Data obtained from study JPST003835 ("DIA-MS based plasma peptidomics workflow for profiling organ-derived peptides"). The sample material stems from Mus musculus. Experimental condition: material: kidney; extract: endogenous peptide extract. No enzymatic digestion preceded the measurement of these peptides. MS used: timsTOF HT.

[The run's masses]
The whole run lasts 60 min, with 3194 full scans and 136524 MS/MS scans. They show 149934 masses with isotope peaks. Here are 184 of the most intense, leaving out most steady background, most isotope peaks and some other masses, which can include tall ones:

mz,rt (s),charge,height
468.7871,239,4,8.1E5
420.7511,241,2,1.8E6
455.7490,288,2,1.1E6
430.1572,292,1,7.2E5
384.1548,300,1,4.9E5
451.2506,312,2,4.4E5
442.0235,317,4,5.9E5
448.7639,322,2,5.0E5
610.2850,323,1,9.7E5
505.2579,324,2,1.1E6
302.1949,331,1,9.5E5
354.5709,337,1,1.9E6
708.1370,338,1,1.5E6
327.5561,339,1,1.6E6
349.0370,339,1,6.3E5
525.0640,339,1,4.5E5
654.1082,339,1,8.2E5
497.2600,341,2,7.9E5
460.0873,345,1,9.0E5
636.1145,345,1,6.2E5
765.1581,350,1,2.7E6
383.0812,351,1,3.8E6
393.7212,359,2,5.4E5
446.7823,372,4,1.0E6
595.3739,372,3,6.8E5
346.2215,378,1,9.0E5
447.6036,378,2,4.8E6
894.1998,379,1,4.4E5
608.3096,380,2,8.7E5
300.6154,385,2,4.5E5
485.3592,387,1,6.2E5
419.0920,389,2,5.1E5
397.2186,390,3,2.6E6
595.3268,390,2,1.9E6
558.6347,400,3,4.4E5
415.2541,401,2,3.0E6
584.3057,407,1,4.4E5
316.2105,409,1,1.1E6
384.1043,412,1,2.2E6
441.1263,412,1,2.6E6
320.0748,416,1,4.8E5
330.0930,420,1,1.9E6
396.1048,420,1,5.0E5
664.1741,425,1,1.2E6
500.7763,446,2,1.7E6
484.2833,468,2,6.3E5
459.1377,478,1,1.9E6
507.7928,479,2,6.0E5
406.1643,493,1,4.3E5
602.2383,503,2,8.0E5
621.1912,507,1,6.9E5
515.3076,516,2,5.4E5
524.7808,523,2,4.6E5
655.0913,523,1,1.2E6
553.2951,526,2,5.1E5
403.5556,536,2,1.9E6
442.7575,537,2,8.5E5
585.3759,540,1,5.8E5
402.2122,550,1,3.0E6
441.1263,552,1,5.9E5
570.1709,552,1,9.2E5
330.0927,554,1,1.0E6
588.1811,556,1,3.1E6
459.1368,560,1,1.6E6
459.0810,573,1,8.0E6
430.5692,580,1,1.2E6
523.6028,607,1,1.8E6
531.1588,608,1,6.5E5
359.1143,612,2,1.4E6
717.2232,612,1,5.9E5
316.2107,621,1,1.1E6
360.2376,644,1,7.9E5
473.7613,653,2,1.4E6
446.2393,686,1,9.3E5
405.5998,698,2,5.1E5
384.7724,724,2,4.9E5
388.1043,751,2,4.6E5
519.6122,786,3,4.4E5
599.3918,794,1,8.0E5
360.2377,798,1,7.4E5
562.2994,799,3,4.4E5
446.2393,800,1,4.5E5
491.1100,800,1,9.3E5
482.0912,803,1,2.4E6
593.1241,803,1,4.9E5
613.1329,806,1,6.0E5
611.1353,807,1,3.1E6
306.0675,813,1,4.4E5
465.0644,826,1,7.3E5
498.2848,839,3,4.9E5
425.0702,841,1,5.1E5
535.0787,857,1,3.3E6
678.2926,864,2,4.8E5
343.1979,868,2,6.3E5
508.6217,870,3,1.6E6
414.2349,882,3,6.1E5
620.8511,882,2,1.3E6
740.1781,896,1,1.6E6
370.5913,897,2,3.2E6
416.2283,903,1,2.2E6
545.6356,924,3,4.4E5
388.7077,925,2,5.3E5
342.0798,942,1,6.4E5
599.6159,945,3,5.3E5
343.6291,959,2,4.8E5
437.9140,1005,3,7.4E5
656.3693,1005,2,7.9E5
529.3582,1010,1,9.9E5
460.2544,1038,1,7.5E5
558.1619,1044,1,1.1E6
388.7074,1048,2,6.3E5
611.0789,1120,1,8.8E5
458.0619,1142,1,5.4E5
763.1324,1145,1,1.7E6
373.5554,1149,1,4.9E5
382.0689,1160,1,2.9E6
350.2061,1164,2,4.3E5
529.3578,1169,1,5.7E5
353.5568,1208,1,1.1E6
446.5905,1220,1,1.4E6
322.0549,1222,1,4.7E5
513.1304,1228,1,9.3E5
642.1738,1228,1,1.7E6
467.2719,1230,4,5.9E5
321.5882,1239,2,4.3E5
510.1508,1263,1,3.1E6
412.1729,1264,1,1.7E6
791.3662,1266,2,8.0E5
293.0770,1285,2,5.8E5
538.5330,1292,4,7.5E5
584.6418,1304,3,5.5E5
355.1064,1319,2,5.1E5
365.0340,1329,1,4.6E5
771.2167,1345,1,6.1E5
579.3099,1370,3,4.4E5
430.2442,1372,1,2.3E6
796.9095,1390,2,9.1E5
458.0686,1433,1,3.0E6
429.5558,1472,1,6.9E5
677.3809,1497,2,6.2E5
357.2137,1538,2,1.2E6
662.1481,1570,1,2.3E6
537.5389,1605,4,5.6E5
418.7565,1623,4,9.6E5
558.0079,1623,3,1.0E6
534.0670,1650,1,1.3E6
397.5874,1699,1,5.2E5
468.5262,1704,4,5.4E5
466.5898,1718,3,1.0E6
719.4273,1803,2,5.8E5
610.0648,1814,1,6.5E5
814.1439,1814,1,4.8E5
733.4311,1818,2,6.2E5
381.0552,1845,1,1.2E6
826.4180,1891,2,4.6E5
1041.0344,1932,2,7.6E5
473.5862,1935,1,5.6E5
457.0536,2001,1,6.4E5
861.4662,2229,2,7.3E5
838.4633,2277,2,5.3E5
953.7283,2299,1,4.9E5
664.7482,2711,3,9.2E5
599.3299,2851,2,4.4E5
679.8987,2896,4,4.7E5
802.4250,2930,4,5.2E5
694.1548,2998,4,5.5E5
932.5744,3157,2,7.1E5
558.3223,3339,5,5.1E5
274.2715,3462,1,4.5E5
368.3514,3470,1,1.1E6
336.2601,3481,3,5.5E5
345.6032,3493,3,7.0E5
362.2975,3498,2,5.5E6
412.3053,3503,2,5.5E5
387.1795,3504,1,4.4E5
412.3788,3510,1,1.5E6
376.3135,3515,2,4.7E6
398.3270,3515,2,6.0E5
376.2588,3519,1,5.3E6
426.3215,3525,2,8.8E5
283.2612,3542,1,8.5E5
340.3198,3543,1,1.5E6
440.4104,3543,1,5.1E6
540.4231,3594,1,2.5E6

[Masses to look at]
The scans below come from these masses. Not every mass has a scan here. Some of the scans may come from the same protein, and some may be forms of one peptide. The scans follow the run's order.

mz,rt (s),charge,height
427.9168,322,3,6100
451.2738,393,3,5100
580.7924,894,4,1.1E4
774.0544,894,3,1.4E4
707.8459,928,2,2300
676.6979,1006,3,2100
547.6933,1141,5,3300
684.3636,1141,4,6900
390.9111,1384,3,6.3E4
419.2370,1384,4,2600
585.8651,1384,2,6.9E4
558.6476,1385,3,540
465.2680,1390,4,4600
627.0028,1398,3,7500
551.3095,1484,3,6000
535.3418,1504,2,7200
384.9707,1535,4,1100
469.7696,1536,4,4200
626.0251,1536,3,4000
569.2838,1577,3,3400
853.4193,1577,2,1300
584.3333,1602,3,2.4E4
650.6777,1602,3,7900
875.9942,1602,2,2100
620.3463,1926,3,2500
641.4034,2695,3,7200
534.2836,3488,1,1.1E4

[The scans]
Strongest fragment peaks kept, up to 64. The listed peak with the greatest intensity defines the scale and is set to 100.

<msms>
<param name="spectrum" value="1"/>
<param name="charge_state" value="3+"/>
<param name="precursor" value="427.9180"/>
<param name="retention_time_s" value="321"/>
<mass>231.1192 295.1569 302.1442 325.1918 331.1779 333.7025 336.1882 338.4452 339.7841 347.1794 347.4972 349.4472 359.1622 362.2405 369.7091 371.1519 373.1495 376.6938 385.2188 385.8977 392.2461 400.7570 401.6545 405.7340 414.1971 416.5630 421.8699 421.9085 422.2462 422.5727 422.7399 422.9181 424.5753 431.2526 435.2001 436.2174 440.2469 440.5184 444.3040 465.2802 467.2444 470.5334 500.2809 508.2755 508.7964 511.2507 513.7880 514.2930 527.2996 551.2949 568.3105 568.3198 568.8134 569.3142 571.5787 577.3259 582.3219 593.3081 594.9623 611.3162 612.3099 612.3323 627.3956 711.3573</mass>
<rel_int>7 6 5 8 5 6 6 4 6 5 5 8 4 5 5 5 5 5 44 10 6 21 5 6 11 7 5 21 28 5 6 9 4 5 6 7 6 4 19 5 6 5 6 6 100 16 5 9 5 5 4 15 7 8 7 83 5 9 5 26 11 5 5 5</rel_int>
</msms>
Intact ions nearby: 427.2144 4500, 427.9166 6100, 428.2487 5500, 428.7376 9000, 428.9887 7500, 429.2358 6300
Fragment assignments: 444.3040 -> y3+ | 400.7570 -> y6++ | 465.2802 -> y7++ | 508.7964 -> y8++ | 577.3259 -> y9++ | 385.2188 -> y9+++ | 392.2461 -> y6-NH3++ | 500.2809 -> y8-NH3++ | 568.3198 -> y9-H2O++ | 568.8134 -> y9-NH3++ | 422.2462 -> p-NH3+++ | 569.3142 -> y9-NH3++ 13C
Sequences that fit:
  KHSELKDRLR, 0.95
From: Alpha-2-macroglobulin receptor-associated protein (Lrpap1, P55302)

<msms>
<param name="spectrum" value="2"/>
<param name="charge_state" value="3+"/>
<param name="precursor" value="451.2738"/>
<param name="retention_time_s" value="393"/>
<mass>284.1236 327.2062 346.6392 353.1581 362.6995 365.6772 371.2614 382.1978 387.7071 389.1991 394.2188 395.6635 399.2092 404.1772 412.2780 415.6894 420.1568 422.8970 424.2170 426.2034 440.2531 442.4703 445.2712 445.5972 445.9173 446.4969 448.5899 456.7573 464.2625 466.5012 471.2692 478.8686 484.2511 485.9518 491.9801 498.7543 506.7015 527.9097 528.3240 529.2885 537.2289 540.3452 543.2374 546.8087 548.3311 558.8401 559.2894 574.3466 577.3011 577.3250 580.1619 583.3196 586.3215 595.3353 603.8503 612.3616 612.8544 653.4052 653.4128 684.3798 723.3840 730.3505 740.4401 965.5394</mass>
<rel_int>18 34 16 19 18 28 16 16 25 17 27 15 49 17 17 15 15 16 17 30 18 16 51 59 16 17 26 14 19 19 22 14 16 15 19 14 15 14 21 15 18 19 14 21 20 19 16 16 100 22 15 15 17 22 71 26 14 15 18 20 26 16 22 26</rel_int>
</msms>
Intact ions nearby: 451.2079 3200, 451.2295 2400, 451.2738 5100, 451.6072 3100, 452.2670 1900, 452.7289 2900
Fragment assignments: no ion series assigned
Sequences that fit: no confident match

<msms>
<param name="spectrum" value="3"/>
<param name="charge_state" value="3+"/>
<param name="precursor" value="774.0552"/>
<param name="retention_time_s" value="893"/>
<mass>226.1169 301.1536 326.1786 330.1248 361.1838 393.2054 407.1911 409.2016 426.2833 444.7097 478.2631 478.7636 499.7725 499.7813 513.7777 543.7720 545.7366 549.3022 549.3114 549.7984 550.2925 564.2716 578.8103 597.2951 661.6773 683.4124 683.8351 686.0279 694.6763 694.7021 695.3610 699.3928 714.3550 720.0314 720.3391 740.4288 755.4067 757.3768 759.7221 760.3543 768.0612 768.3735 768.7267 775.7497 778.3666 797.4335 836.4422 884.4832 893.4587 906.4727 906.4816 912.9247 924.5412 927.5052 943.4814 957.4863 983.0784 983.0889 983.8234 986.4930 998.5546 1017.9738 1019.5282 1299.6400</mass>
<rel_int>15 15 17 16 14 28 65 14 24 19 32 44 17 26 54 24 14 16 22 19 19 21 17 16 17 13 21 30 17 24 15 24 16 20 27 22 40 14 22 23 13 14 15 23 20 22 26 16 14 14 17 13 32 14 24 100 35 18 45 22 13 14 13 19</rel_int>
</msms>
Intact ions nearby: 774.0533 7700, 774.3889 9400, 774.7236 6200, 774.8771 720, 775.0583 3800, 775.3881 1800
Fragment assignments: 407.1911 -> y4+ | 778.3666 -> y8+ | 426.2833 -> b4+ | 884.4832 -> b9+ | 478.2631 -> b10++ | 513.7777 -> b11++ | 549.3022 -> b12++ | 1299.6400 -> b14+ | 957.4863 -> b20++ | 760.3543 -> y8-H2O+ | 768.0612 -> p-H2O+++ | 768.3735 -> p-NH3+++ | 226.1169 -> int(PAG) | 301.1536 -> int(AAAS)
Sequences that fit:
  AVVRASGGWAAASDSRKGGEPAGY, 0.90
From: Glutathione hydrolase 1 proenzyme (Ggt1, Q60928)

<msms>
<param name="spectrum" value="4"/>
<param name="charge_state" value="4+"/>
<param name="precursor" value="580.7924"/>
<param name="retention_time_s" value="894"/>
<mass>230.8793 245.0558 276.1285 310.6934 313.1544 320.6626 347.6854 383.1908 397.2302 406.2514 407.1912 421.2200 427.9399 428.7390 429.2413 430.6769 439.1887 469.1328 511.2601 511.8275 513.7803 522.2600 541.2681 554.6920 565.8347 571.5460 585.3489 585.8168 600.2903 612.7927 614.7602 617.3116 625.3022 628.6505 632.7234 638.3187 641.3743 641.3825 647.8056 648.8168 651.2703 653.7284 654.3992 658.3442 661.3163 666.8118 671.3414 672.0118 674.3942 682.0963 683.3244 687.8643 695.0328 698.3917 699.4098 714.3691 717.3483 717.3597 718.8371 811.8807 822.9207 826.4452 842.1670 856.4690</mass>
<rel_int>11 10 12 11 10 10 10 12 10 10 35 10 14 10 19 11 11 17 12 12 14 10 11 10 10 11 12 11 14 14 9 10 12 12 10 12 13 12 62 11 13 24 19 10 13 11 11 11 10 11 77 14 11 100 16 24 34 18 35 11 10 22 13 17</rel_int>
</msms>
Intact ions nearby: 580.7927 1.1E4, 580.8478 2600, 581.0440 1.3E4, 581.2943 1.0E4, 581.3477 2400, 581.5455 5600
Fragment assignments: 407.1912 -> y4+ | 511.2601 -> y10++ | 647.8056 -> y13++ | 683.3244 -> y14++ | 718.8371 -> y15++ | 811.8807 -> y16++ | 717.3483 -> y22+++ | 641.3743 -> b7+ | 698.3917 -> b8+ | 513.7803 -> b11++
Sequences that fit:
  AVVRASGGWAAASDSRKGGEPAGY, 0.90
From: Glutathione hydrolase 1 proenzyme (Ggt1, Q60928)

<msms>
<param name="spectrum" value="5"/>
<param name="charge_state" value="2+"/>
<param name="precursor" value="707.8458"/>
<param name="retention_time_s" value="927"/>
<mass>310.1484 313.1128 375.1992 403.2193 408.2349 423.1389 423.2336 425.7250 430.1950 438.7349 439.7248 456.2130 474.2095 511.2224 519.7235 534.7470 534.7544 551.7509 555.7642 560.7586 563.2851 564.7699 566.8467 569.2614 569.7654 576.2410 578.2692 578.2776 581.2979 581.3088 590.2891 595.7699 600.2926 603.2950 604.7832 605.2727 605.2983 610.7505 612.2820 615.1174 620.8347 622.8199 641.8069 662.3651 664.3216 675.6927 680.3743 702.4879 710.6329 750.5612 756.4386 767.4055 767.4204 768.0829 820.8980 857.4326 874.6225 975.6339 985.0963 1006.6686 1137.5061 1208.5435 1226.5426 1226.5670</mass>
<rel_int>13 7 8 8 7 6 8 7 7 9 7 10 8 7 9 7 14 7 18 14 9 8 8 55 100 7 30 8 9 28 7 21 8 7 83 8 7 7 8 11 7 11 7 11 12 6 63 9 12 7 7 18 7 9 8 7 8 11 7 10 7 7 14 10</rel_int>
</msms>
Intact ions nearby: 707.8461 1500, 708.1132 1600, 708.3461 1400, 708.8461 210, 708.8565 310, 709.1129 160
Fragment assignments: 310.1484 -> b3+ | 423.2336 -> b4+ | 581.3088 -> b6+ | 680.3743 -> b7+ | 767.4055 -> b8+ | 534.7544 -> b11++ | 578.2692 -> b12++ | 1226.5670 -> b13+ | 662.3651 -> b7-H2O+ | 375.1992 -> b8-H2O++ | 439.7248 -> b9-H2O++ | 1137.5061 -> b12-H2O+ | 569.2614 -> b12-H2O++ | 1208.5435 -> b13-H2O+ | 604.7832 -> b13-H2O++
Sequences that fit:
  TAHLSAVSEDGSAVA, 0.99
From: Glutathione hydrolase 1 proenzyme (Ggt1, Q60928)

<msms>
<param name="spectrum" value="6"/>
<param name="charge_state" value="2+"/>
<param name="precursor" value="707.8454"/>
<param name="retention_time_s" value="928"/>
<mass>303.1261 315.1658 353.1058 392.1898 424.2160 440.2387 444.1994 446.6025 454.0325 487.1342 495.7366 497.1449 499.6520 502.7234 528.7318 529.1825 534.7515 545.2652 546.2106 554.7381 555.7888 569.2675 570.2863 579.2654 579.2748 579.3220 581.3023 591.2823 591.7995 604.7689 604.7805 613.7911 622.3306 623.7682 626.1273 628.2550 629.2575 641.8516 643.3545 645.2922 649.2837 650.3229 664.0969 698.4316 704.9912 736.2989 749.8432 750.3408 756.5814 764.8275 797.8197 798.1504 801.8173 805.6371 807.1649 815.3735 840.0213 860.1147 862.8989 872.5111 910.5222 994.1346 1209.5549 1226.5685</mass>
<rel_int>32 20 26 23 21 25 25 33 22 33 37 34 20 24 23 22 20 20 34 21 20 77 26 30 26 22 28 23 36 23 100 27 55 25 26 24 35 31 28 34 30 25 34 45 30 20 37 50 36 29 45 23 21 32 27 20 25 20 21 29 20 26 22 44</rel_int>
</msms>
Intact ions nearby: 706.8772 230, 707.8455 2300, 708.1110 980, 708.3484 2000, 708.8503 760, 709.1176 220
Same precursor as scan 5 and at about the same time. Recurring here: that scan's b6+, b11++ and b13+.
Fragment assignments: 581.3023 -> b6+ | 534.7515 -> b11++ | 1226.5685 -> b13+ | 613.7911 -> b13++ | 569.2675 -> b12-H2O++ | 604.7805 -> b13-H2O++
Sequences that fit:
  TAHLSAVSEDGSAVA, 0.60
  anything else, 0.40
From: Glutathione hydrolase 1 proenzyme (Ggt1, Q60928), if the peptide is right

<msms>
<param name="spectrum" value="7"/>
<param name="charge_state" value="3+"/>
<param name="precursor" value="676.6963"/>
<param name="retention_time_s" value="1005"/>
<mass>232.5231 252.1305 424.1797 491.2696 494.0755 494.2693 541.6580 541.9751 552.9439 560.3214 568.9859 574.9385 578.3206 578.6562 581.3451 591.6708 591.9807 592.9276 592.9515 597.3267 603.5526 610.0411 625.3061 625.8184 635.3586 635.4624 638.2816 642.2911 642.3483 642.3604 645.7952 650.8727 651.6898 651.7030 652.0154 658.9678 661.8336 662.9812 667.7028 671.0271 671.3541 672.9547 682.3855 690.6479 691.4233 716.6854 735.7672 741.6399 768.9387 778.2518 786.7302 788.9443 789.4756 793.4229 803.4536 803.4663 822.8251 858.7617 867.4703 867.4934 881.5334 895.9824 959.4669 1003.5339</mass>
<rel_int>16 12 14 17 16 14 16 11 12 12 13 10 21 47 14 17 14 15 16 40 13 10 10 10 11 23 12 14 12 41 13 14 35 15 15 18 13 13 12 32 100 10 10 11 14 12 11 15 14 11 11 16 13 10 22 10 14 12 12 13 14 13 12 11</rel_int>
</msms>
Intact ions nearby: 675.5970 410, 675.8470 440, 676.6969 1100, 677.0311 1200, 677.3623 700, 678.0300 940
Fragment assignments: 424.1797 -> y4+ | 650.8727 -> y11++ | 793.4229 -> y14++ | 642.3483 -> y11-NH3++ | 682.3855 -> b12-NH3++ | 671.0271 -> p-NH3+++
Sequences that fit:
  SINQGLDRLRKVSHQGYG, 0.60
  anything else, 0.40
From: Alpha-2-macroglobulin receptor-associated protein (Lrpap1, P55302), if the peptide is right

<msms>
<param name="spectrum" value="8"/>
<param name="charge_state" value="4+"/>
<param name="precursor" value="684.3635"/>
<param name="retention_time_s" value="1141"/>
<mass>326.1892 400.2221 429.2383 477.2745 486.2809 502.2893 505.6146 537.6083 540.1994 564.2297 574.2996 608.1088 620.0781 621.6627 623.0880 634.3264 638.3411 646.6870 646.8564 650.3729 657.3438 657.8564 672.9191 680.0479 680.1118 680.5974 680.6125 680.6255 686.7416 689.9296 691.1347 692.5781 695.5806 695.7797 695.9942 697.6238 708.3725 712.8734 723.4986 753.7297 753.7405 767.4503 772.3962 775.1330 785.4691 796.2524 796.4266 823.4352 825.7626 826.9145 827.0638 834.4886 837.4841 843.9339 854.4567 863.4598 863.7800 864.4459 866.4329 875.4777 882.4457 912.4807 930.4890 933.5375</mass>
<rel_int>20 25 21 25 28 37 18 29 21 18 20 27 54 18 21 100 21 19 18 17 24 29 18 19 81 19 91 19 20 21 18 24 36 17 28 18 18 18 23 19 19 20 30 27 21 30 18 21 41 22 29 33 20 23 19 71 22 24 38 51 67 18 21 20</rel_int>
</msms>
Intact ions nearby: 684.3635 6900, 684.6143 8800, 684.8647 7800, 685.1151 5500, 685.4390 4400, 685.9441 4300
Fragment assignments: 634.3264 -> y5+ | 875.4777 -> y7+ | 502.2893 -> y8++ | 646.8564 -> y11++ | 882.4457 -> y15++ | 834.4886 -> b7+ | 486.2809 -> b8++ | 400.2221 -> b10+++ | 657.3438 -> b11++ | 772.3962 -> b13++ | 866.4329 -> b15++ | 930.4890 -> b16++ | 825.7626 -> b21+++ | 863.4598 -> b22+++ | 429.2383 -> y7-H2O++ | 638.3411 -> y11-NH3++ | 477.2745 -> b8-H2O++ | 712.8734 -> b12-H2O++ | 680.1118 -> p-NH3++++
Sequences that fit:
  ALRYTTKHLNDETTSKQIRSMLQ, 0.99
From: CYFIP-related Rac1 interactor B (Cyrib, Q921M7)

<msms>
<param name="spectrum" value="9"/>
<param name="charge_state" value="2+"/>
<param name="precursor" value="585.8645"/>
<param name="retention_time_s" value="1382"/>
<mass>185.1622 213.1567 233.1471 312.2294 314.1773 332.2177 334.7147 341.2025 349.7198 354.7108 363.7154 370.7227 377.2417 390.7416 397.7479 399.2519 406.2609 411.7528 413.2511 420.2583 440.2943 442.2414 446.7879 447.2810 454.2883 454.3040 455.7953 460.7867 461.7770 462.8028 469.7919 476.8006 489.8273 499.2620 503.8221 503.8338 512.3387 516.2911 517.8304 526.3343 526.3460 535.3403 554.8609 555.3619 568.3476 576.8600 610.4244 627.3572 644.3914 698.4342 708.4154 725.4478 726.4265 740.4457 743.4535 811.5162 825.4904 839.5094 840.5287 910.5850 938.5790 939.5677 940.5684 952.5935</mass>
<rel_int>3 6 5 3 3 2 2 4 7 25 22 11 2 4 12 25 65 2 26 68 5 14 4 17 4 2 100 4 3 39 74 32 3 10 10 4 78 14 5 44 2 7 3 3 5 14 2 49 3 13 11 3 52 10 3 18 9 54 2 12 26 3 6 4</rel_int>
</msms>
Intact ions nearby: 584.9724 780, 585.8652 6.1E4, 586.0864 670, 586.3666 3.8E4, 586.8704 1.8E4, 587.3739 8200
Fragment assignments: 233.1471 -> y2+ | 332.2177 -> y3+ | 442.2414 -> b4+ | 499.2620 -> b5+ | 627.3572 -> b6+ | 726.4265 -> b7+ | 363.7154 -> b7++ | 839.5094 -> b8+ | 420.2583 -> b8++ | 938.5790 -> b9+ | 469.7919 -> b9++ | 526.3343 -> b10++ | 940.5684 -> y9-NH3+ | 708.4154 -> b7-H2O+ | 354.7108 -> b7-H2O++ | 460.7867 -> b9-H2O++ | 698.4342 -> a7+ | 811.5162 -> a8+ | 910.5850 -> a9+ | 576.8600 -> p-H2O++ | 312.2294 -> int(VIV)
Sequences that fit:
  GRLDGKVIVLT, 0.95
From: Dehydrogenase/reductase SDR family member 6 (Bdh2, Q8JZV9)

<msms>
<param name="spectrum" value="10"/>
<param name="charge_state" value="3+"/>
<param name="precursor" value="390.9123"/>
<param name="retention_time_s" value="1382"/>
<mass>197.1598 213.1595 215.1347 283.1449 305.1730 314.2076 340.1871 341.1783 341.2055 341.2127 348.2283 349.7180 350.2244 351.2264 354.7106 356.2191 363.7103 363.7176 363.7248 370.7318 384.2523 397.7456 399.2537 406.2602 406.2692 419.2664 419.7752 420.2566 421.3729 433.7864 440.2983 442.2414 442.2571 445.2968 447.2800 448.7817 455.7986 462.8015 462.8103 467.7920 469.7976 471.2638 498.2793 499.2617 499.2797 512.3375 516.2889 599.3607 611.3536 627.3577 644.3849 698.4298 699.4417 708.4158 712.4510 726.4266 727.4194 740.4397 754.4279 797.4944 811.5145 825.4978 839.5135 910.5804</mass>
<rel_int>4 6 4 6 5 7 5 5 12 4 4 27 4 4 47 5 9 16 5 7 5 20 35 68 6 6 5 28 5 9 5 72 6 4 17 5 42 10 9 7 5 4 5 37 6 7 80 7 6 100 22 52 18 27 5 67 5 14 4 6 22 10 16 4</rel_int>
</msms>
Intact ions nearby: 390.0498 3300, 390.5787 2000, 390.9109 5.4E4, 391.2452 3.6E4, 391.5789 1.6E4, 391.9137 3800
The same neutral mass as scan 9, at another charge and at about the same time. The peaks in common include scan 9's b4+, b5+, b6+, b7+, b7++, b8+, b8++ and b9++.
Fragment assignments: 445.2968 -> y4+ | 442.2414 -> b4+ | 499.2617 -> b5+ | 627.3577 -> b6+ | 726.4266 -> b7+ | 363.7176 -> b7++ | 839.5135 -> b8+ | 420.2566 -> b8++ | 469.7976 -> b9++ | 314.2076 -> y3-H2O+ | 712.4510 -> y7-NH3+ | 305.1730 -> b6-H2O++ | 708.4158 -> b7-H2O+ | 354.7106 -> b7-H2O++ | 599.3607 -> a6+ | 698.4298 -> a7+ | 811.5145 -> a8+ | 213.1595 -> int(VI)
Sequences that fit:
  GRLDGKVIVLT, 0.99
From: Dehydrogenase/reductase SDR family member 6 (Bdh2, Q8JZV9)

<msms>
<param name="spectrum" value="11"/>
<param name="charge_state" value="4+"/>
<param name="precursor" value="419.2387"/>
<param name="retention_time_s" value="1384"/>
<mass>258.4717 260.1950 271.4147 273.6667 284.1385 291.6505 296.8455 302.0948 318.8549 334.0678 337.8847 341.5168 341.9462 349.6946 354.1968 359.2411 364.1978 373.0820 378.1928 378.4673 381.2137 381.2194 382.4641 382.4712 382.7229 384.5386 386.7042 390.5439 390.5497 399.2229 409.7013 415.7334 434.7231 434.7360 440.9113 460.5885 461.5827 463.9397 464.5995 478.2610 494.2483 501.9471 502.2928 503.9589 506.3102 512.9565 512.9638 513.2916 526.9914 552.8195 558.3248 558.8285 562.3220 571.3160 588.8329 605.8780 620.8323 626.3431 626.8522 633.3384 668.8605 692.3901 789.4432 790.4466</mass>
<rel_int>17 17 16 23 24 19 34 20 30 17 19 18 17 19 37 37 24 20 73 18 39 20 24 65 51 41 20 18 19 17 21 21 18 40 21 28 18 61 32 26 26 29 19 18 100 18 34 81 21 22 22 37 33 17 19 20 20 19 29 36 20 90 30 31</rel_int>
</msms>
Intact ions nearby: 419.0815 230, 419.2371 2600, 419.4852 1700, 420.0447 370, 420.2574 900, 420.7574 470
Fragment assignments: 506.3102 -> y4+ | 692.3901 -> y5+ | 789.4432 -> y6+ | 558.3248 -> y9++ | 626.8522 -> y10++ | 512.9565 -> y12+++ | 386.7042 -> b6++ | 378.1928 -> b6-NH3++ | 434.7360 -> b7-NH3++ | 790.4466 -> y6+ 13C
Sequences that fit:
  HQRHGRLPWARLF, 0.99
From: Glutathione hydrolase 1 proenzyme (Ggt1, Q60928)

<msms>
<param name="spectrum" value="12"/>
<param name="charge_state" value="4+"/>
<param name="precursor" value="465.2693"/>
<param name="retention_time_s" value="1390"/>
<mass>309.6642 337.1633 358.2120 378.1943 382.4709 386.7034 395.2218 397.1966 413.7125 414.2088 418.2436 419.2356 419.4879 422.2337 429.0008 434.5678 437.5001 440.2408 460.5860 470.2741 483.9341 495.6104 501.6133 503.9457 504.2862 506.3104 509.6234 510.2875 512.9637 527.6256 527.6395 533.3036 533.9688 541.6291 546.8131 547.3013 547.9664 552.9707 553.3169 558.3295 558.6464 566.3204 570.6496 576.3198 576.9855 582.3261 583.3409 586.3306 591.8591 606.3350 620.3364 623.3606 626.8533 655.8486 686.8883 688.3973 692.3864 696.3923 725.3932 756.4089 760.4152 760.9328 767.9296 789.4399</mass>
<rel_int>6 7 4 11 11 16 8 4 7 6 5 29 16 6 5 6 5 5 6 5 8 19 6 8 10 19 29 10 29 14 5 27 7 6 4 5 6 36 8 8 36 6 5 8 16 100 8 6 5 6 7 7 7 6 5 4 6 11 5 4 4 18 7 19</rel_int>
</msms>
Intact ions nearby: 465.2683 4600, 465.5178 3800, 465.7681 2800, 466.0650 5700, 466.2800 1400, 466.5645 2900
Relative to scan 11, the neutral mass is about 184.12 Da heavier. Shared peaks include scan 11's y4+, y5+, y6+, y9++, y10++ and y12+++.
Fragment assignments: 506.3104 -> y4+ | 692.3864 -> y5+ | 789.4399 -> y6+ | 395.2218 -> y6++ | 558.3295 -> y9++ | 626.8533 -> y10++ | 418.2436 -> y10+++ | 470.2741 -> y11+++ | 512.9637 -> y12+++ | 558.6464 -> y13+++ | 419.2356 -> y13++++ | 582.3261 -> y14+++ | 606.3350 -> b5+ | 386.7034 -> y6-NH3++ | 696.3923 -> y11-NH3++ | 760.4152 -> y12-NH3++ | 725.3932 -> b6-H2O+ | 337.1633 -> int(AHQ) | 419.4879 -> y13++++ 13C
Sequences that fit:
  LAHQRHGRLPWARLF, 0.99
From: Glutathione hydrolase 1 proenzyme (Ggt1, Q60928)

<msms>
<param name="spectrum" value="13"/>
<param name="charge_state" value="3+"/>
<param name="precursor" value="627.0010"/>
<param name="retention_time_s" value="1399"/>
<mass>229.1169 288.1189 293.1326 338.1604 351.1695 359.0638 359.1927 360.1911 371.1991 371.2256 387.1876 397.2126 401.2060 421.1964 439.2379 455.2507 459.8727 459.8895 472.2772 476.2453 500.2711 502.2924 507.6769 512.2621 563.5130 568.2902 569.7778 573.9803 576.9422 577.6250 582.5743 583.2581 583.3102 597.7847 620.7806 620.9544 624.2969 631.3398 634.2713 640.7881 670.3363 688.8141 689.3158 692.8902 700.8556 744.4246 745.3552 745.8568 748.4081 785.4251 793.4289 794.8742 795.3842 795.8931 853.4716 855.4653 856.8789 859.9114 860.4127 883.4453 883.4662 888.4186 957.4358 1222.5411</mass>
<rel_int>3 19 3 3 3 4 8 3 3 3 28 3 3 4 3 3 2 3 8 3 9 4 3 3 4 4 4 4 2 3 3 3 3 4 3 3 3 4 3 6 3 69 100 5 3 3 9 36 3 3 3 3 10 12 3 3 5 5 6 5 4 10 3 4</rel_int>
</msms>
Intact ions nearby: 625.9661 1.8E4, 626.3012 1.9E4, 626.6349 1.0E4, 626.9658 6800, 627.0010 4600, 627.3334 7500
Fragment assignments: 502.2924 -> y5+ | 631.3398 -> y6+ | 744.4246 -> y7+ | 670.3363 -> y12++ | 883.4453 -> y16++ | 748.4081 -> b7+ | 568.2902 -> b10++ | 371.2256 -> y3-NH3+ | 855.4653 -> y8-NH3+
Sequences that fit:
  IGQQLAHQMQLEGGKQL, 0.90
From: Ribosome biogenesis protein SLX9 homolog (Slx9, P58468)
Likely also present: TGEVIPPMRDFPDQHH (3+, m/z 625.96): 288.1189 -> b3+ | 293.1326 -> y2+ | 387.1876 -> b4+ | 421.1964 -> y3+ | 500.2711 -> b5+

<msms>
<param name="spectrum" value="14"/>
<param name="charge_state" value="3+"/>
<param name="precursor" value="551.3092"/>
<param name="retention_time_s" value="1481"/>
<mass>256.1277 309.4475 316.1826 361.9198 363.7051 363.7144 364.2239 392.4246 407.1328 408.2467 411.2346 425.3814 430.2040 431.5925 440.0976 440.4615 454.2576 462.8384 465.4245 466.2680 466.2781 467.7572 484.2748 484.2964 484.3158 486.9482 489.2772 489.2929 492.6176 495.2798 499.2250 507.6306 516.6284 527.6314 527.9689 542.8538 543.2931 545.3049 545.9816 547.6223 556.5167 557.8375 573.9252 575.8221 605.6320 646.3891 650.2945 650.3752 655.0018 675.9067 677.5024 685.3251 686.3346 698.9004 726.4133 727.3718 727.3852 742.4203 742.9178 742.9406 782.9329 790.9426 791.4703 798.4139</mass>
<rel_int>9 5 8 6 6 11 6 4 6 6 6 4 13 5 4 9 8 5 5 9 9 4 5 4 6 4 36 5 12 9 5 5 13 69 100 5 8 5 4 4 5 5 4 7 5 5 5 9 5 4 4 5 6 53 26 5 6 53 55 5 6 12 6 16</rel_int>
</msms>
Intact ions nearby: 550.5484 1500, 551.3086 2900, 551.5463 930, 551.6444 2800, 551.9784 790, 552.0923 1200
Fragment assignments: 316.1826 -> y3+ | 726.4133 -> y7+ | 363.7144 -> y7++ | 484.2964 -> y9++ | 557.8375 -> y10++ | 650.3752 -> y12++ | 698.9004 -> y13++ | 466.2680 -> y13+++ | 742.4203 -> y14++ | 495.2798 -> y14+++ | 790.9426 -> y15++ | 527.6314 -> y15+++ | 256.1277 -> b3+ | 685.3251 -> b7+ | 798.4139 -> b8+ | 545.3049 -> p-H2O+++ | 411.2346 -> int(PGKQ) | 543.2931 -> int(PANFI) | 527.9689 -> y15+++ 13C | 742.9178 -> y14++ 13C
Sequences that fit:
  APSPANFIKPGKQPLS, 0.99
From: Glutathione hydrolase 1 proenzyme (Ggt1, Q60928)

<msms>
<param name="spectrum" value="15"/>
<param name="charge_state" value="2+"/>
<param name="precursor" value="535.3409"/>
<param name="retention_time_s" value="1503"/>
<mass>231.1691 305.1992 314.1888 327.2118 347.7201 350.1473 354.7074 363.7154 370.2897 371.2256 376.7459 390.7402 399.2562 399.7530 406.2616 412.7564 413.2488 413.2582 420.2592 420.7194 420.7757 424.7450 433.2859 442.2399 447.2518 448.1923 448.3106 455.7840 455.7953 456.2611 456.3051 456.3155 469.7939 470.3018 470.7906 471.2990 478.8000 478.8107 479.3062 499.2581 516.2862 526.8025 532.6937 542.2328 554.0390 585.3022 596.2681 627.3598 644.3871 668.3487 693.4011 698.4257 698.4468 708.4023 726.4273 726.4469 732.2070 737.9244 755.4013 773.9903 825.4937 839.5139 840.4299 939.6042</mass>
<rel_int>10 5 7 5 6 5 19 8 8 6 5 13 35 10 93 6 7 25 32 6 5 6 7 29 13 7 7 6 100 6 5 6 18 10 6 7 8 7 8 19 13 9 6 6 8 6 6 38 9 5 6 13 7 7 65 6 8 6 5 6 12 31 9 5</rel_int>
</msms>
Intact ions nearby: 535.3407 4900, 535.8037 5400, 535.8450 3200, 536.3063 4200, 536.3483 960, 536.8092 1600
Against scan 9, this peptide measures about 101.05 Da lighter. The peaks in common include that scan's b4+, b5+, b6+, b7+, b7++, b8+, b8++ and b9++. Shifted by that mass: scan 9's y3+ to 231.1691 (y2+ here).
Fragment assignments: 231.1691 -> y2+ | 327.2118 -> b3+ | 442.2399 -> b4+ | 499.2581 -> b5+ | 627.3598 -> b6+ | 726.4273 -> b7+ | 363.7154 -> b7++ | 839.5139 -> b8+ | 420.2592 -> b8++ | 469.7939 -> b9++ | 726.4469 -> y7-NH3+ | 708.4023 -> b7-H2O+ | 354.7074 -> b7-H2O++ | 698.4257 -> a7+
Sequences that fit:
  GRLDGKVIVL, 0.95
From: Dehydrogenase/reductase SDR family member 6 (Bdh2, Q8JZV9)

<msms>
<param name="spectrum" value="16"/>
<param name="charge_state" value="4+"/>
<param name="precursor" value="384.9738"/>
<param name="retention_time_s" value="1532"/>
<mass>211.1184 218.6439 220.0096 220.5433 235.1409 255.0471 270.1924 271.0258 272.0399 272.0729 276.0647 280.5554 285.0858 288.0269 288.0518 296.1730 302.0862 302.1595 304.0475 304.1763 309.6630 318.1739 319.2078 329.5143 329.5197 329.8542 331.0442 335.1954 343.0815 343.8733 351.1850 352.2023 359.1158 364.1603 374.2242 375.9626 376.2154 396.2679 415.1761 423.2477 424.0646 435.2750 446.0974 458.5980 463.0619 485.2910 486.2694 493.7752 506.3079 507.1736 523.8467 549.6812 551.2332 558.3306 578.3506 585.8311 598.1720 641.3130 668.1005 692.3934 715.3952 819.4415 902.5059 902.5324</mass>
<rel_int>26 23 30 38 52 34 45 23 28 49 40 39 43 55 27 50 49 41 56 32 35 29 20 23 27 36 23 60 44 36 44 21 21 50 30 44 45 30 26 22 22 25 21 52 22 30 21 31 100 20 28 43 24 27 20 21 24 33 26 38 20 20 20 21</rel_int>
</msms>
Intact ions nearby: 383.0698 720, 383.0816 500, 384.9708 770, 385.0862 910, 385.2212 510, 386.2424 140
Compared with scan 11, the neutral mass is about 137.06 Da lighter. Recurring here: scan 11's y4+, y5+ and y9++. Shifted by that mass, divided by the ion's charge: scan 11's b6++ to 318.1739 (b5++ here).
Fragment assignments: 435.2750 -> y3+ | 506.3079 -> y4+ | 692.3934 -> y5+ | 902.5324 -> y7+ | 558.3306 -> y9++ | 318.1739 -> b5++ | 423.2477 -> b7++ | 309.6630 -> b5-NH3++
Sequences that fit:
  QRHGRLPWARLF, 0.90
From: Glutathione hydrolase 1 proenzyme (Ggt1, Q60928)

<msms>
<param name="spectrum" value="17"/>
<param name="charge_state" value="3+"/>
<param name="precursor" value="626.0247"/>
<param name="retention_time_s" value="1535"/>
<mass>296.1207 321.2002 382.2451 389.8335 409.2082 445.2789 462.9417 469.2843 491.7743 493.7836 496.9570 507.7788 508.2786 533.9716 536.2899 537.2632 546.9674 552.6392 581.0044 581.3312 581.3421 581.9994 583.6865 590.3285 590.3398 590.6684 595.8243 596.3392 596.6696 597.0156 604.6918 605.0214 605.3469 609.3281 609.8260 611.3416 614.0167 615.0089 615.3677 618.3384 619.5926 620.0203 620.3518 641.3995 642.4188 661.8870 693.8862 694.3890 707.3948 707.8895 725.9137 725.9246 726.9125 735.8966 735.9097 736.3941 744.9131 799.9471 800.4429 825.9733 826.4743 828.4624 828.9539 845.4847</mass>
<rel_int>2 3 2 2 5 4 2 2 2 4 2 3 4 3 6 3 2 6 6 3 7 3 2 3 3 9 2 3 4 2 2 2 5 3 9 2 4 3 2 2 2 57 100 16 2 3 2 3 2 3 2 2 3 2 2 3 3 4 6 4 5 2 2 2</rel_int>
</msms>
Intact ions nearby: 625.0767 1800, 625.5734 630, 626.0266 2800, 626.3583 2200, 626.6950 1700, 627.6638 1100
Fragment assignments: 445.2789 -> y5+ | 641.3995 -> y7+ | 321.2002 -> y7++ | 845.4847 -> y9+ | 491.7743 -> y10++ | 605.3469 -> y12++ | 661.8870 -> y13++ | 725.9137 -> y14++ | 825.9733 -> y16++ | 618.3384 -> b11++ | 744.9131 -> b14++ | 828.4624 -> y9-NH3+ | 296.1207 -> b3-NH3+ | 409.2082 -> b4-NH3+ | 536.2899 -> b5-H2O+ | 537.2632 -> b5-NH3+ | 507.7788 -> b9-NH3++ | 609.3281 -> b11-H2O++ | 609.8260 -> b11-NH3++ | 707.3948 -> b13-H2O++ | 707.8895 -> b13-NH3++ | 735.8966 -> b14-H2O++ | 736.3941 -> b14-NH3++ | 799.9471 -> b15-H2O++ | 800.4429 -> b15-NH3++ | 828.9539 -> b16-NH3++ | 620.0203 -> p-H2O+++ | 620.3518 -> p-NH3+++ | 382.2451 -> int(PVGK) | 469.2843 -> int(QLAR) | 508.2786 -> b9-NH3++ 13C | 826.4743 -> y16++ 13C
Sequences that fit:
  QPSIQLARHGFPVGKGLA, 0.99
From: Glutathione hydrolase 1 proenzyme (Ggt1, Q60928)

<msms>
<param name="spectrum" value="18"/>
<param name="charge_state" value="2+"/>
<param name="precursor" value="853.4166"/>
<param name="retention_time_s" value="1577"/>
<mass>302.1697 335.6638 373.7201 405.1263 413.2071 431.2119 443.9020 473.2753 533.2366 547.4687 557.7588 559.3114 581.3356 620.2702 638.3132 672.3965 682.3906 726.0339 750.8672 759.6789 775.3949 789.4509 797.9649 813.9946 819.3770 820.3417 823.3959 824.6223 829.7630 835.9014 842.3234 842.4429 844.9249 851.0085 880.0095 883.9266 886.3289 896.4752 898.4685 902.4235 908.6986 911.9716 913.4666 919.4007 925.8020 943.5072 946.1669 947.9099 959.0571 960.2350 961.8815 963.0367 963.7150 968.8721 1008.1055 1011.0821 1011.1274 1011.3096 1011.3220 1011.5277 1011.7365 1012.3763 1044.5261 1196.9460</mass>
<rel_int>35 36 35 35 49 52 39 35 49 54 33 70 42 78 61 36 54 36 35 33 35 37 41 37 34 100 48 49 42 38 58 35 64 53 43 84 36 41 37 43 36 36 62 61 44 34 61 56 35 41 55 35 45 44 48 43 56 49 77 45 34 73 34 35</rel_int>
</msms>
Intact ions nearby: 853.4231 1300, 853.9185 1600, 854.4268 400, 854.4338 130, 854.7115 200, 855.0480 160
Fragment assignments: 533.2366 -> y4+ | 620.2702 -> y5+ | 820.3417 -> y7+ | 919.4007 -> y8+ | 638.3132 -> y11++ | 302.1697 -> b3+ | 431.2119 -> b4+ | 559.3114 -> b5+ | 672.3965 -> b6+ | 750.8672 -> y13-NH3++ | 413.2071 -> b4-H2O+
Sequences that fit:
  STLEKLDVAESEFTH, 0.99
From: Phosphatidylinositol 4-phosphate 5-kinase type-1 alpha (Pip5k1a, P70182)

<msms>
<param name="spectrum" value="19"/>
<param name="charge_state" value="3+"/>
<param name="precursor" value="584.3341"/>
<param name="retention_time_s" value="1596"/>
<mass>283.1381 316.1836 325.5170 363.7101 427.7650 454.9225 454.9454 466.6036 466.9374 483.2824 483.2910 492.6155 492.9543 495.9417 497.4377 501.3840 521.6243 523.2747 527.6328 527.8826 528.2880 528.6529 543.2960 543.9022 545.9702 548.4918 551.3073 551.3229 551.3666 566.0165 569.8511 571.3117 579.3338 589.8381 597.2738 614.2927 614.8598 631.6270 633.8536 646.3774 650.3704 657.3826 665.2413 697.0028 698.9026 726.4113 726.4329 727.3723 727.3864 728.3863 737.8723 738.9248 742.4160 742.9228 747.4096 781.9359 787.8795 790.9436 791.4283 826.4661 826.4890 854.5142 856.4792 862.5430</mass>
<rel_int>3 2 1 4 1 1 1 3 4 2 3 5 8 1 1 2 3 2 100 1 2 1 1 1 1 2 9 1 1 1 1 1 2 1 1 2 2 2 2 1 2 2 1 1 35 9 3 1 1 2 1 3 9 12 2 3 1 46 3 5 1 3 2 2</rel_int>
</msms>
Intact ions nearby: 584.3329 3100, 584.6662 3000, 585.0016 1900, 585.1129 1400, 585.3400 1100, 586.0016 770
Relative to scan 14, this peptide measures about 99.07 Da heavier. Recurring here: that scan's y3+, y7+, y7++, y12++, y13++, y14++, y15++ and y15+++.
Fragment assignments: 316.1836 -> y3+ | 726.4113 -> y7+ | 363.7101 -> y7++ | 854.5142 -> y8+ | 427.7650 -> y8++ | 614.8598 -> y11++ | 650.3704 -> y12++ | 698.9026 -> y13++ | 742.4160 -> y14++ | 790.9436 -> y15++ | 527.6328 -> y15+++ | 826.4661 -> y16++ | 551.3073 -> y16+++ | 781.9359 -> y15-H2O++ | 283.1381 -> int(PAN) | 543.2960 -> int(PANFI) | 614.2927 -> int(PSPANF) | 742.9228 -> y14++ 13C
Sequences that fit:
  VAPSPANFIKPGKQPLS, 0.99
From: Glutathione hydrolase 1 proenzyme (Ggt1, Q60928)

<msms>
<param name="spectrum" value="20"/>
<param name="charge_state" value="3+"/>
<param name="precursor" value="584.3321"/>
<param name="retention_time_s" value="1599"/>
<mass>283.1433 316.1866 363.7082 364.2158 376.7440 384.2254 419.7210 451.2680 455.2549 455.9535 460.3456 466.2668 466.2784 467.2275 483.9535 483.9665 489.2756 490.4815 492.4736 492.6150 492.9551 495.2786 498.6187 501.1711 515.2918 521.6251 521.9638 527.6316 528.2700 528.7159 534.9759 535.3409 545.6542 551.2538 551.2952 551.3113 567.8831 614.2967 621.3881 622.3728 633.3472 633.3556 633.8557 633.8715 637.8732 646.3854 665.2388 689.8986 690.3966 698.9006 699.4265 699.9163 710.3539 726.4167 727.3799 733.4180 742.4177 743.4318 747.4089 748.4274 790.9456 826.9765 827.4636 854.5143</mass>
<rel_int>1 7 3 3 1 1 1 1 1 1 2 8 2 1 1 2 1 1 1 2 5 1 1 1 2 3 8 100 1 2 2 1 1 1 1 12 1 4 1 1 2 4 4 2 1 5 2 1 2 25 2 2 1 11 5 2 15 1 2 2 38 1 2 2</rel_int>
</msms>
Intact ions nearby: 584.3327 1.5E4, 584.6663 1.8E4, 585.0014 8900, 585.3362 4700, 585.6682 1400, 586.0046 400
Same precursor as scan 19 and at about the same time. The peaks in common include that scan's y7+, y7++, y8+, y13++, y14++, y15++, y15+++ and y16+++.
Fragment assignments: 316.1866 -> y3+ | 726.4167 -> y7+ | 363.7082 -> y7++ | 854.5143 -> y8+ | 698.9006 -> y13++ | 742.4177 -> y14++ | 495.2786 -> y14+++ | 790.9456 -> y15++ | 527.6316 -> y15+++ | 551.3113 -> y16+++ | 689.8986 -> y13-H2O++ | 690.3966 -> y13-NH3++ | 733.4180 -> y14-H2O++ | 467.2275 -> int(PSPAN) | 614.2967 -> int(PSPANF)
Sequences that fit:
  VAPSPANFIKPGKQPLS, 0.90
From: Glutathione hydrolase 1 proenzyme (Ggt1, Q60928)

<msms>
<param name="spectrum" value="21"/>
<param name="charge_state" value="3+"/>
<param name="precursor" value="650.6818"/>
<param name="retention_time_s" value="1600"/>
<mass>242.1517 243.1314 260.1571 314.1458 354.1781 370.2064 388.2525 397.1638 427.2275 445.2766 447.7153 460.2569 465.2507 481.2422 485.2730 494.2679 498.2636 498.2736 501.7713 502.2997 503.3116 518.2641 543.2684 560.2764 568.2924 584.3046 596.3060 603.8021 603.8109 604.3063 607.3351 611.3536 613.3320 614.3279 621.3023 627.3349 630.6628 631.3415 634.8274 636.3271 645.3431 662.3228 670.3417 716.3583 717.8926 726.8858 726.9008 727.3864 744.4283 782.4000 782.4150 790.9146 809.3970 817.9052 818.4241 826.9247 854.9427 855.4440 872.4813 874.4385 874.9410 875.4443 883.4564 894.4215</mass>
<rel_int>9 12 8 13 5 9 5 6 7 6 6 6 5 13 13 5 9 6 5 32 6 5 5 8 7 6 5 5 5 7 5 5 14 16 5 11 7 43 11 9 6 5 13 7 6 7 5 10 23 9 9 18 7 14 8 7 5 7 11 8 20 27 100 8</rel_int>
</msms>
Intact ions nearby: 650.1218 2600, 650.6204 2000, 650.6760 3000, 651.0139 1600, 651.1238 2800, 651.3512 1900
Against scan 13, this peptide measures about 71.04 Da heavier. Shared peaks include that scan's y5+, y6+, y7+, y12++ and y16++. Shifted by that mass, divided by the ion's charge: scan 13's b10++ to 603.8021 (b11++ here).
Fragment assignments: 260.1571 -> y2+ | 388.2525 -> y3+ | 445.2766 -> y4+ | 502.2997 -> y5+ | 631.3415 -> y6+ | 744.4283 -> y7+ | 872.4813 -> y8+ | 634.8274 -> y11++ | 670.3417 -> y12++ | 726.8858 -> y13++ | 790.9146 -> y14++ | 854.9427 -> y15++ | 883.4564 -> y16++ | 242.1517 -> b3+ | 370.2064 -> b4+ | 498.2636 -> b5+ | 611.3536 -> b6+ | 603.8021 -> b11++ | 243.1314 -> y2-NH3+ | 485.2730 -> y5-NH3+ | 613.3320 -> y6-H2O+ | 727.3864 -> y7-NH3+ | 855.4440 -> y8-NH3+ | 717.8926 -> y13-H2O++ | 782.4000 -> y14-NH3++ | 874.4385 -> y16-H2O++ | 874.9410 -> y16-NH3++ | 481.2422 -> b5-NH3+ | 465.2507 -> b9-H2O++ | 716.3583 -> b13-NH3++ | 314.1458 -> int(GQQ) | 397.1638 -> int(HQM) | 427.2275 -> int(IGQQ) | 604.3063 -> b11++ 13C | 875.4443 -> y16-NH3++ 13C
Sequences that fit:
  AIGQQLAHQMQLEGGKQL, 0.99
From: Ribosome biogenesis protein SLX9 homolog (Slx9, P58468)

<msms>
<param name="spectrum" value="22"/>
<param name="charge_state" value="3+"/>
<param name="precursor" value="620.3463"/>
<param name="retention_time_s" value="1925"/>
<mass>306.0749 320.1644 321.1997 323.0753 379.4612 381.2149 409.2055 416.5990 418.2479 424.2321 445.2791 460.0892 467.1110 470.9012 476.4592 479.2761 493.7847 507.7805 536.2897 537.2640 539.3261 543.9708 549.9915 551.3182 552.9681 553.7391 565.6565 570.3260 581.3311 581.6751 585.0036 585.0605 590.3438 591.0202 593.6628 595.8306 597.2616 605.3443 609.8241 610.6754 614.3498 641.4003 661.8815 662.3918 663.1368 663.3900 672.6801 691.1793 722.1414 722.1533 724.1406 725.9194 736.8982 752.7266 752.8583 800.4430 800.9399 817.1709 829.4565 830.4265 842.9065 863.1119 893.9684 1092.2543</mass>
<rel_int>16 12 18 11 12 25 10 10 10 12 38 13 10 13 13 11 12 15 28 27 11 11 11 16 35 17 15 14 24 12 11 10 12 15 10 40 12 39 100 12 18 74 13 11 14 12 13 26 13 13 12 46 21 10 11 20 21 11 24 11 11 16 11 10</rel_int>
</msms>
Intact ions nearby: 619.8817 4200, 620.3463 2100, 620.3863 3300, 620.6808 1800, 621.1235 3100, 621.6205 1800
Compared with scan 17, the neutral mass is about 17.04 Da lighter. The peaks in common include that scan's y5+, y7+, y7++, y12++, y13++ and y14++. Moved by the same mass, divided by the ion's charge: scan 17's b11++ to 609.8241.
Fragment assignments: 445.2791 -> y5+ | 641.4003 -> y7+ | 321.1997 -> y7++ | 605.3443 -> y12++ | 661.8815 -> y13++ | 725.9194 -> y14++ | 409.2055 -> b4+ | 537.2640 -> b5+ | 507.7805 -> b9++ | 536.2897 -> b10++ | 609.8241 -> b11++ | 800.4430 -> b15++ | 381.2149 -> a4+ | 614.3498 -> p-H2O+++ | 800.9399 -> b15++ 13C
Sequences that fit:
  (pyro)-QPSIQLARHGFPVGKGLA, 0.90
From: Glutathione hydrolase 1 proenzyme (Ggt1, Q60928)

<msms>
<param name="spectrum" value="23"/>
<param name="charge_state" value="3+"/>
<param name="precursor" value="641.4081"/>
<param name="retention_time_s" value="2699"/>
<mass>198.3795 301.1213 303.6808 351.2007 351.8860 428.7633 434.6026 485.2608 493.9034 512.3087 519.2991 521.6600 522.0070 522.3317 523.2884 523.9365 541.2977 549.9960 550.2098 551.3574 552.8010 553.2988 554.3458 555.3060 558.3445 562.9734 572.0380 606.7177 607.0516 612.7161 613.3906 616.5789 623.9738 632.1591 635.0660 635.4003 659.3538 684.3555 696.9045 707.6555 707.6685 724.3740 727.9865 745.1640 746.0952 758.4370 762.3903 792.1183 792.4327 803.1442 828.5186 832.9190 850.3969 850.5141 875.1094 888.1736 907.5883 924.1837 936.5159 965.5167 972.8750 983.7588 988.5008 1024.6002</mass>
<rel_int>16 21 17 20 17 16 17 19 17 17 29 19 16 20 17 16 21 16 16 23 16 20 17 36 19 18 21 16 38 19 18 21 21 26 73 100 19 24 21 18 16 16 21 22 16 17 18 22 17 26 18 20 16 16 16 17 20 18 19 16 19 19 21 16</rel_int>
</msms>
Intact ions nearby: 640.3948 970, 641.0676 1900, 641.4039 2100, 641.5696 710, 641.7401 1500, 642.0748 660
Fragment assignments: no ion series assigned
Sequences that fit: unknown

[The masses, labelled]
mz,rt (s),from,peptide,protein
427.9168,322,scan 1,KHSELKDRLR,Lrpap1
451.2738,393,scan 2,no label,-
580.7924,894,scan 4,AVVRASGGWAAASDSRKGGEPAGY,Ggt1
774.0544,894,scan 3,AVVRASGGWAAASDSRKGGEPAGY,Ggt1
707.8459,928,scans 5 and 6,TAHLSAVSEDGSAVA,Ggt1
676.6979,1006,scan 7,SINQGLDRLRKVSHQGYG (uncertain),"Lrpap1, if the peptide is right"
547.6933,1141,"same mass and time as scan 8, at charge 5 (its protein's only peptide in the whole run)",ALRYTTKHLNDETTSKQIRSMLQ,Cyrib (rests on one peptide)
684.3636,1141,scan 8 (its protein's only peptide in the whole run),ALRYTTKHLNDETTSKQIRSMLQ,Cyrib (rests on one peptide)
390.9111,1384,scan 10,GRLDGKVIVLT,Bdh2
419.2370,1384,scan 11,HQRHGRLPWARLF,Ggt1
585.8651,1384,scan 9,GRLDGKVIVLT,Bdh2
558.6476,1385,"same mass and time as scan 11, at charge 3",HQRHGRLPWARLF,Ggt1
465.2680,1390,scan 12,LAHQRHGRLPWARLF,Ggt1
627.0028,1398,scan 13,IGQQLAHQMQLEGGKQL,Slx9
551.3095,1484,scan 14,APSPANFIKPGKQPLS,Ggt1
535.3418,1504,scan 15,GRLDGKVIVL,Bdh2
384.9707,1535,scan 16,QRHGRLPWARLF,Ggt1
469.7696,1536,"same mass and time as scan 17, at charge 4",QPSIQLARHGFPVGKGLA,Ggt1
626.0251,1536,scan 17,QPSIQLARHGFPVGKGLA,Ggt1
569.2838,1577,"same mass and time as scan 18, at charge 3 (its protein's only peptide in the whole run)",STLEKLDVAESEFTH,Pip5k1a (rests on one peptide)
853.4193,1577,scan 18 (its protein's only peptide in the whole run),STLEKLDVAESEFTH,Pip5k1a (rests on one peptide)
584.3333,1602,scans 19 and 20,VAPSPANFIKPGKQPLS,Ggt1
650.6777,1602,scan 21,AIGQQLAHQMQLEGGKQL,Slx9
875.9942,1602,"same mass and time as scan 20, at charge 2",VAPSPANFIKPGKQPLS,Ggt1
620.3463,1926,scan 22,(pyro)-QPSIQLARHGFPVGKGLA,Ggt1
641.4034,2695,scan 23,no label,-
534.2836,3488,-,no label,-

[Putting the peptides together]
- Scans 3, 4, 5, 11, 12, 14, 16, 17, 19, 20 and 22: 8 peptides of Glutathione hydrolase 1 proenzyme (Ggt1, Q60928). These scans cover residues 142-174, 380-394, 434-450 and 545-568 of its 568 residues. Scan 6 may belong here too.
- Scans 9, 10 and 15: 2 peptides of Dehydrogenase/reductase SDR family member 6 (Bdh2, Q8JZV9). These scans cover residues 2-12 of its 245 residues.
- Scans 13 and 21: 2 peptides of Ribosome biogenesis protein SLX9 homolog (Slx9, P58468). These scans cover residues 202-219 of its 219 residues.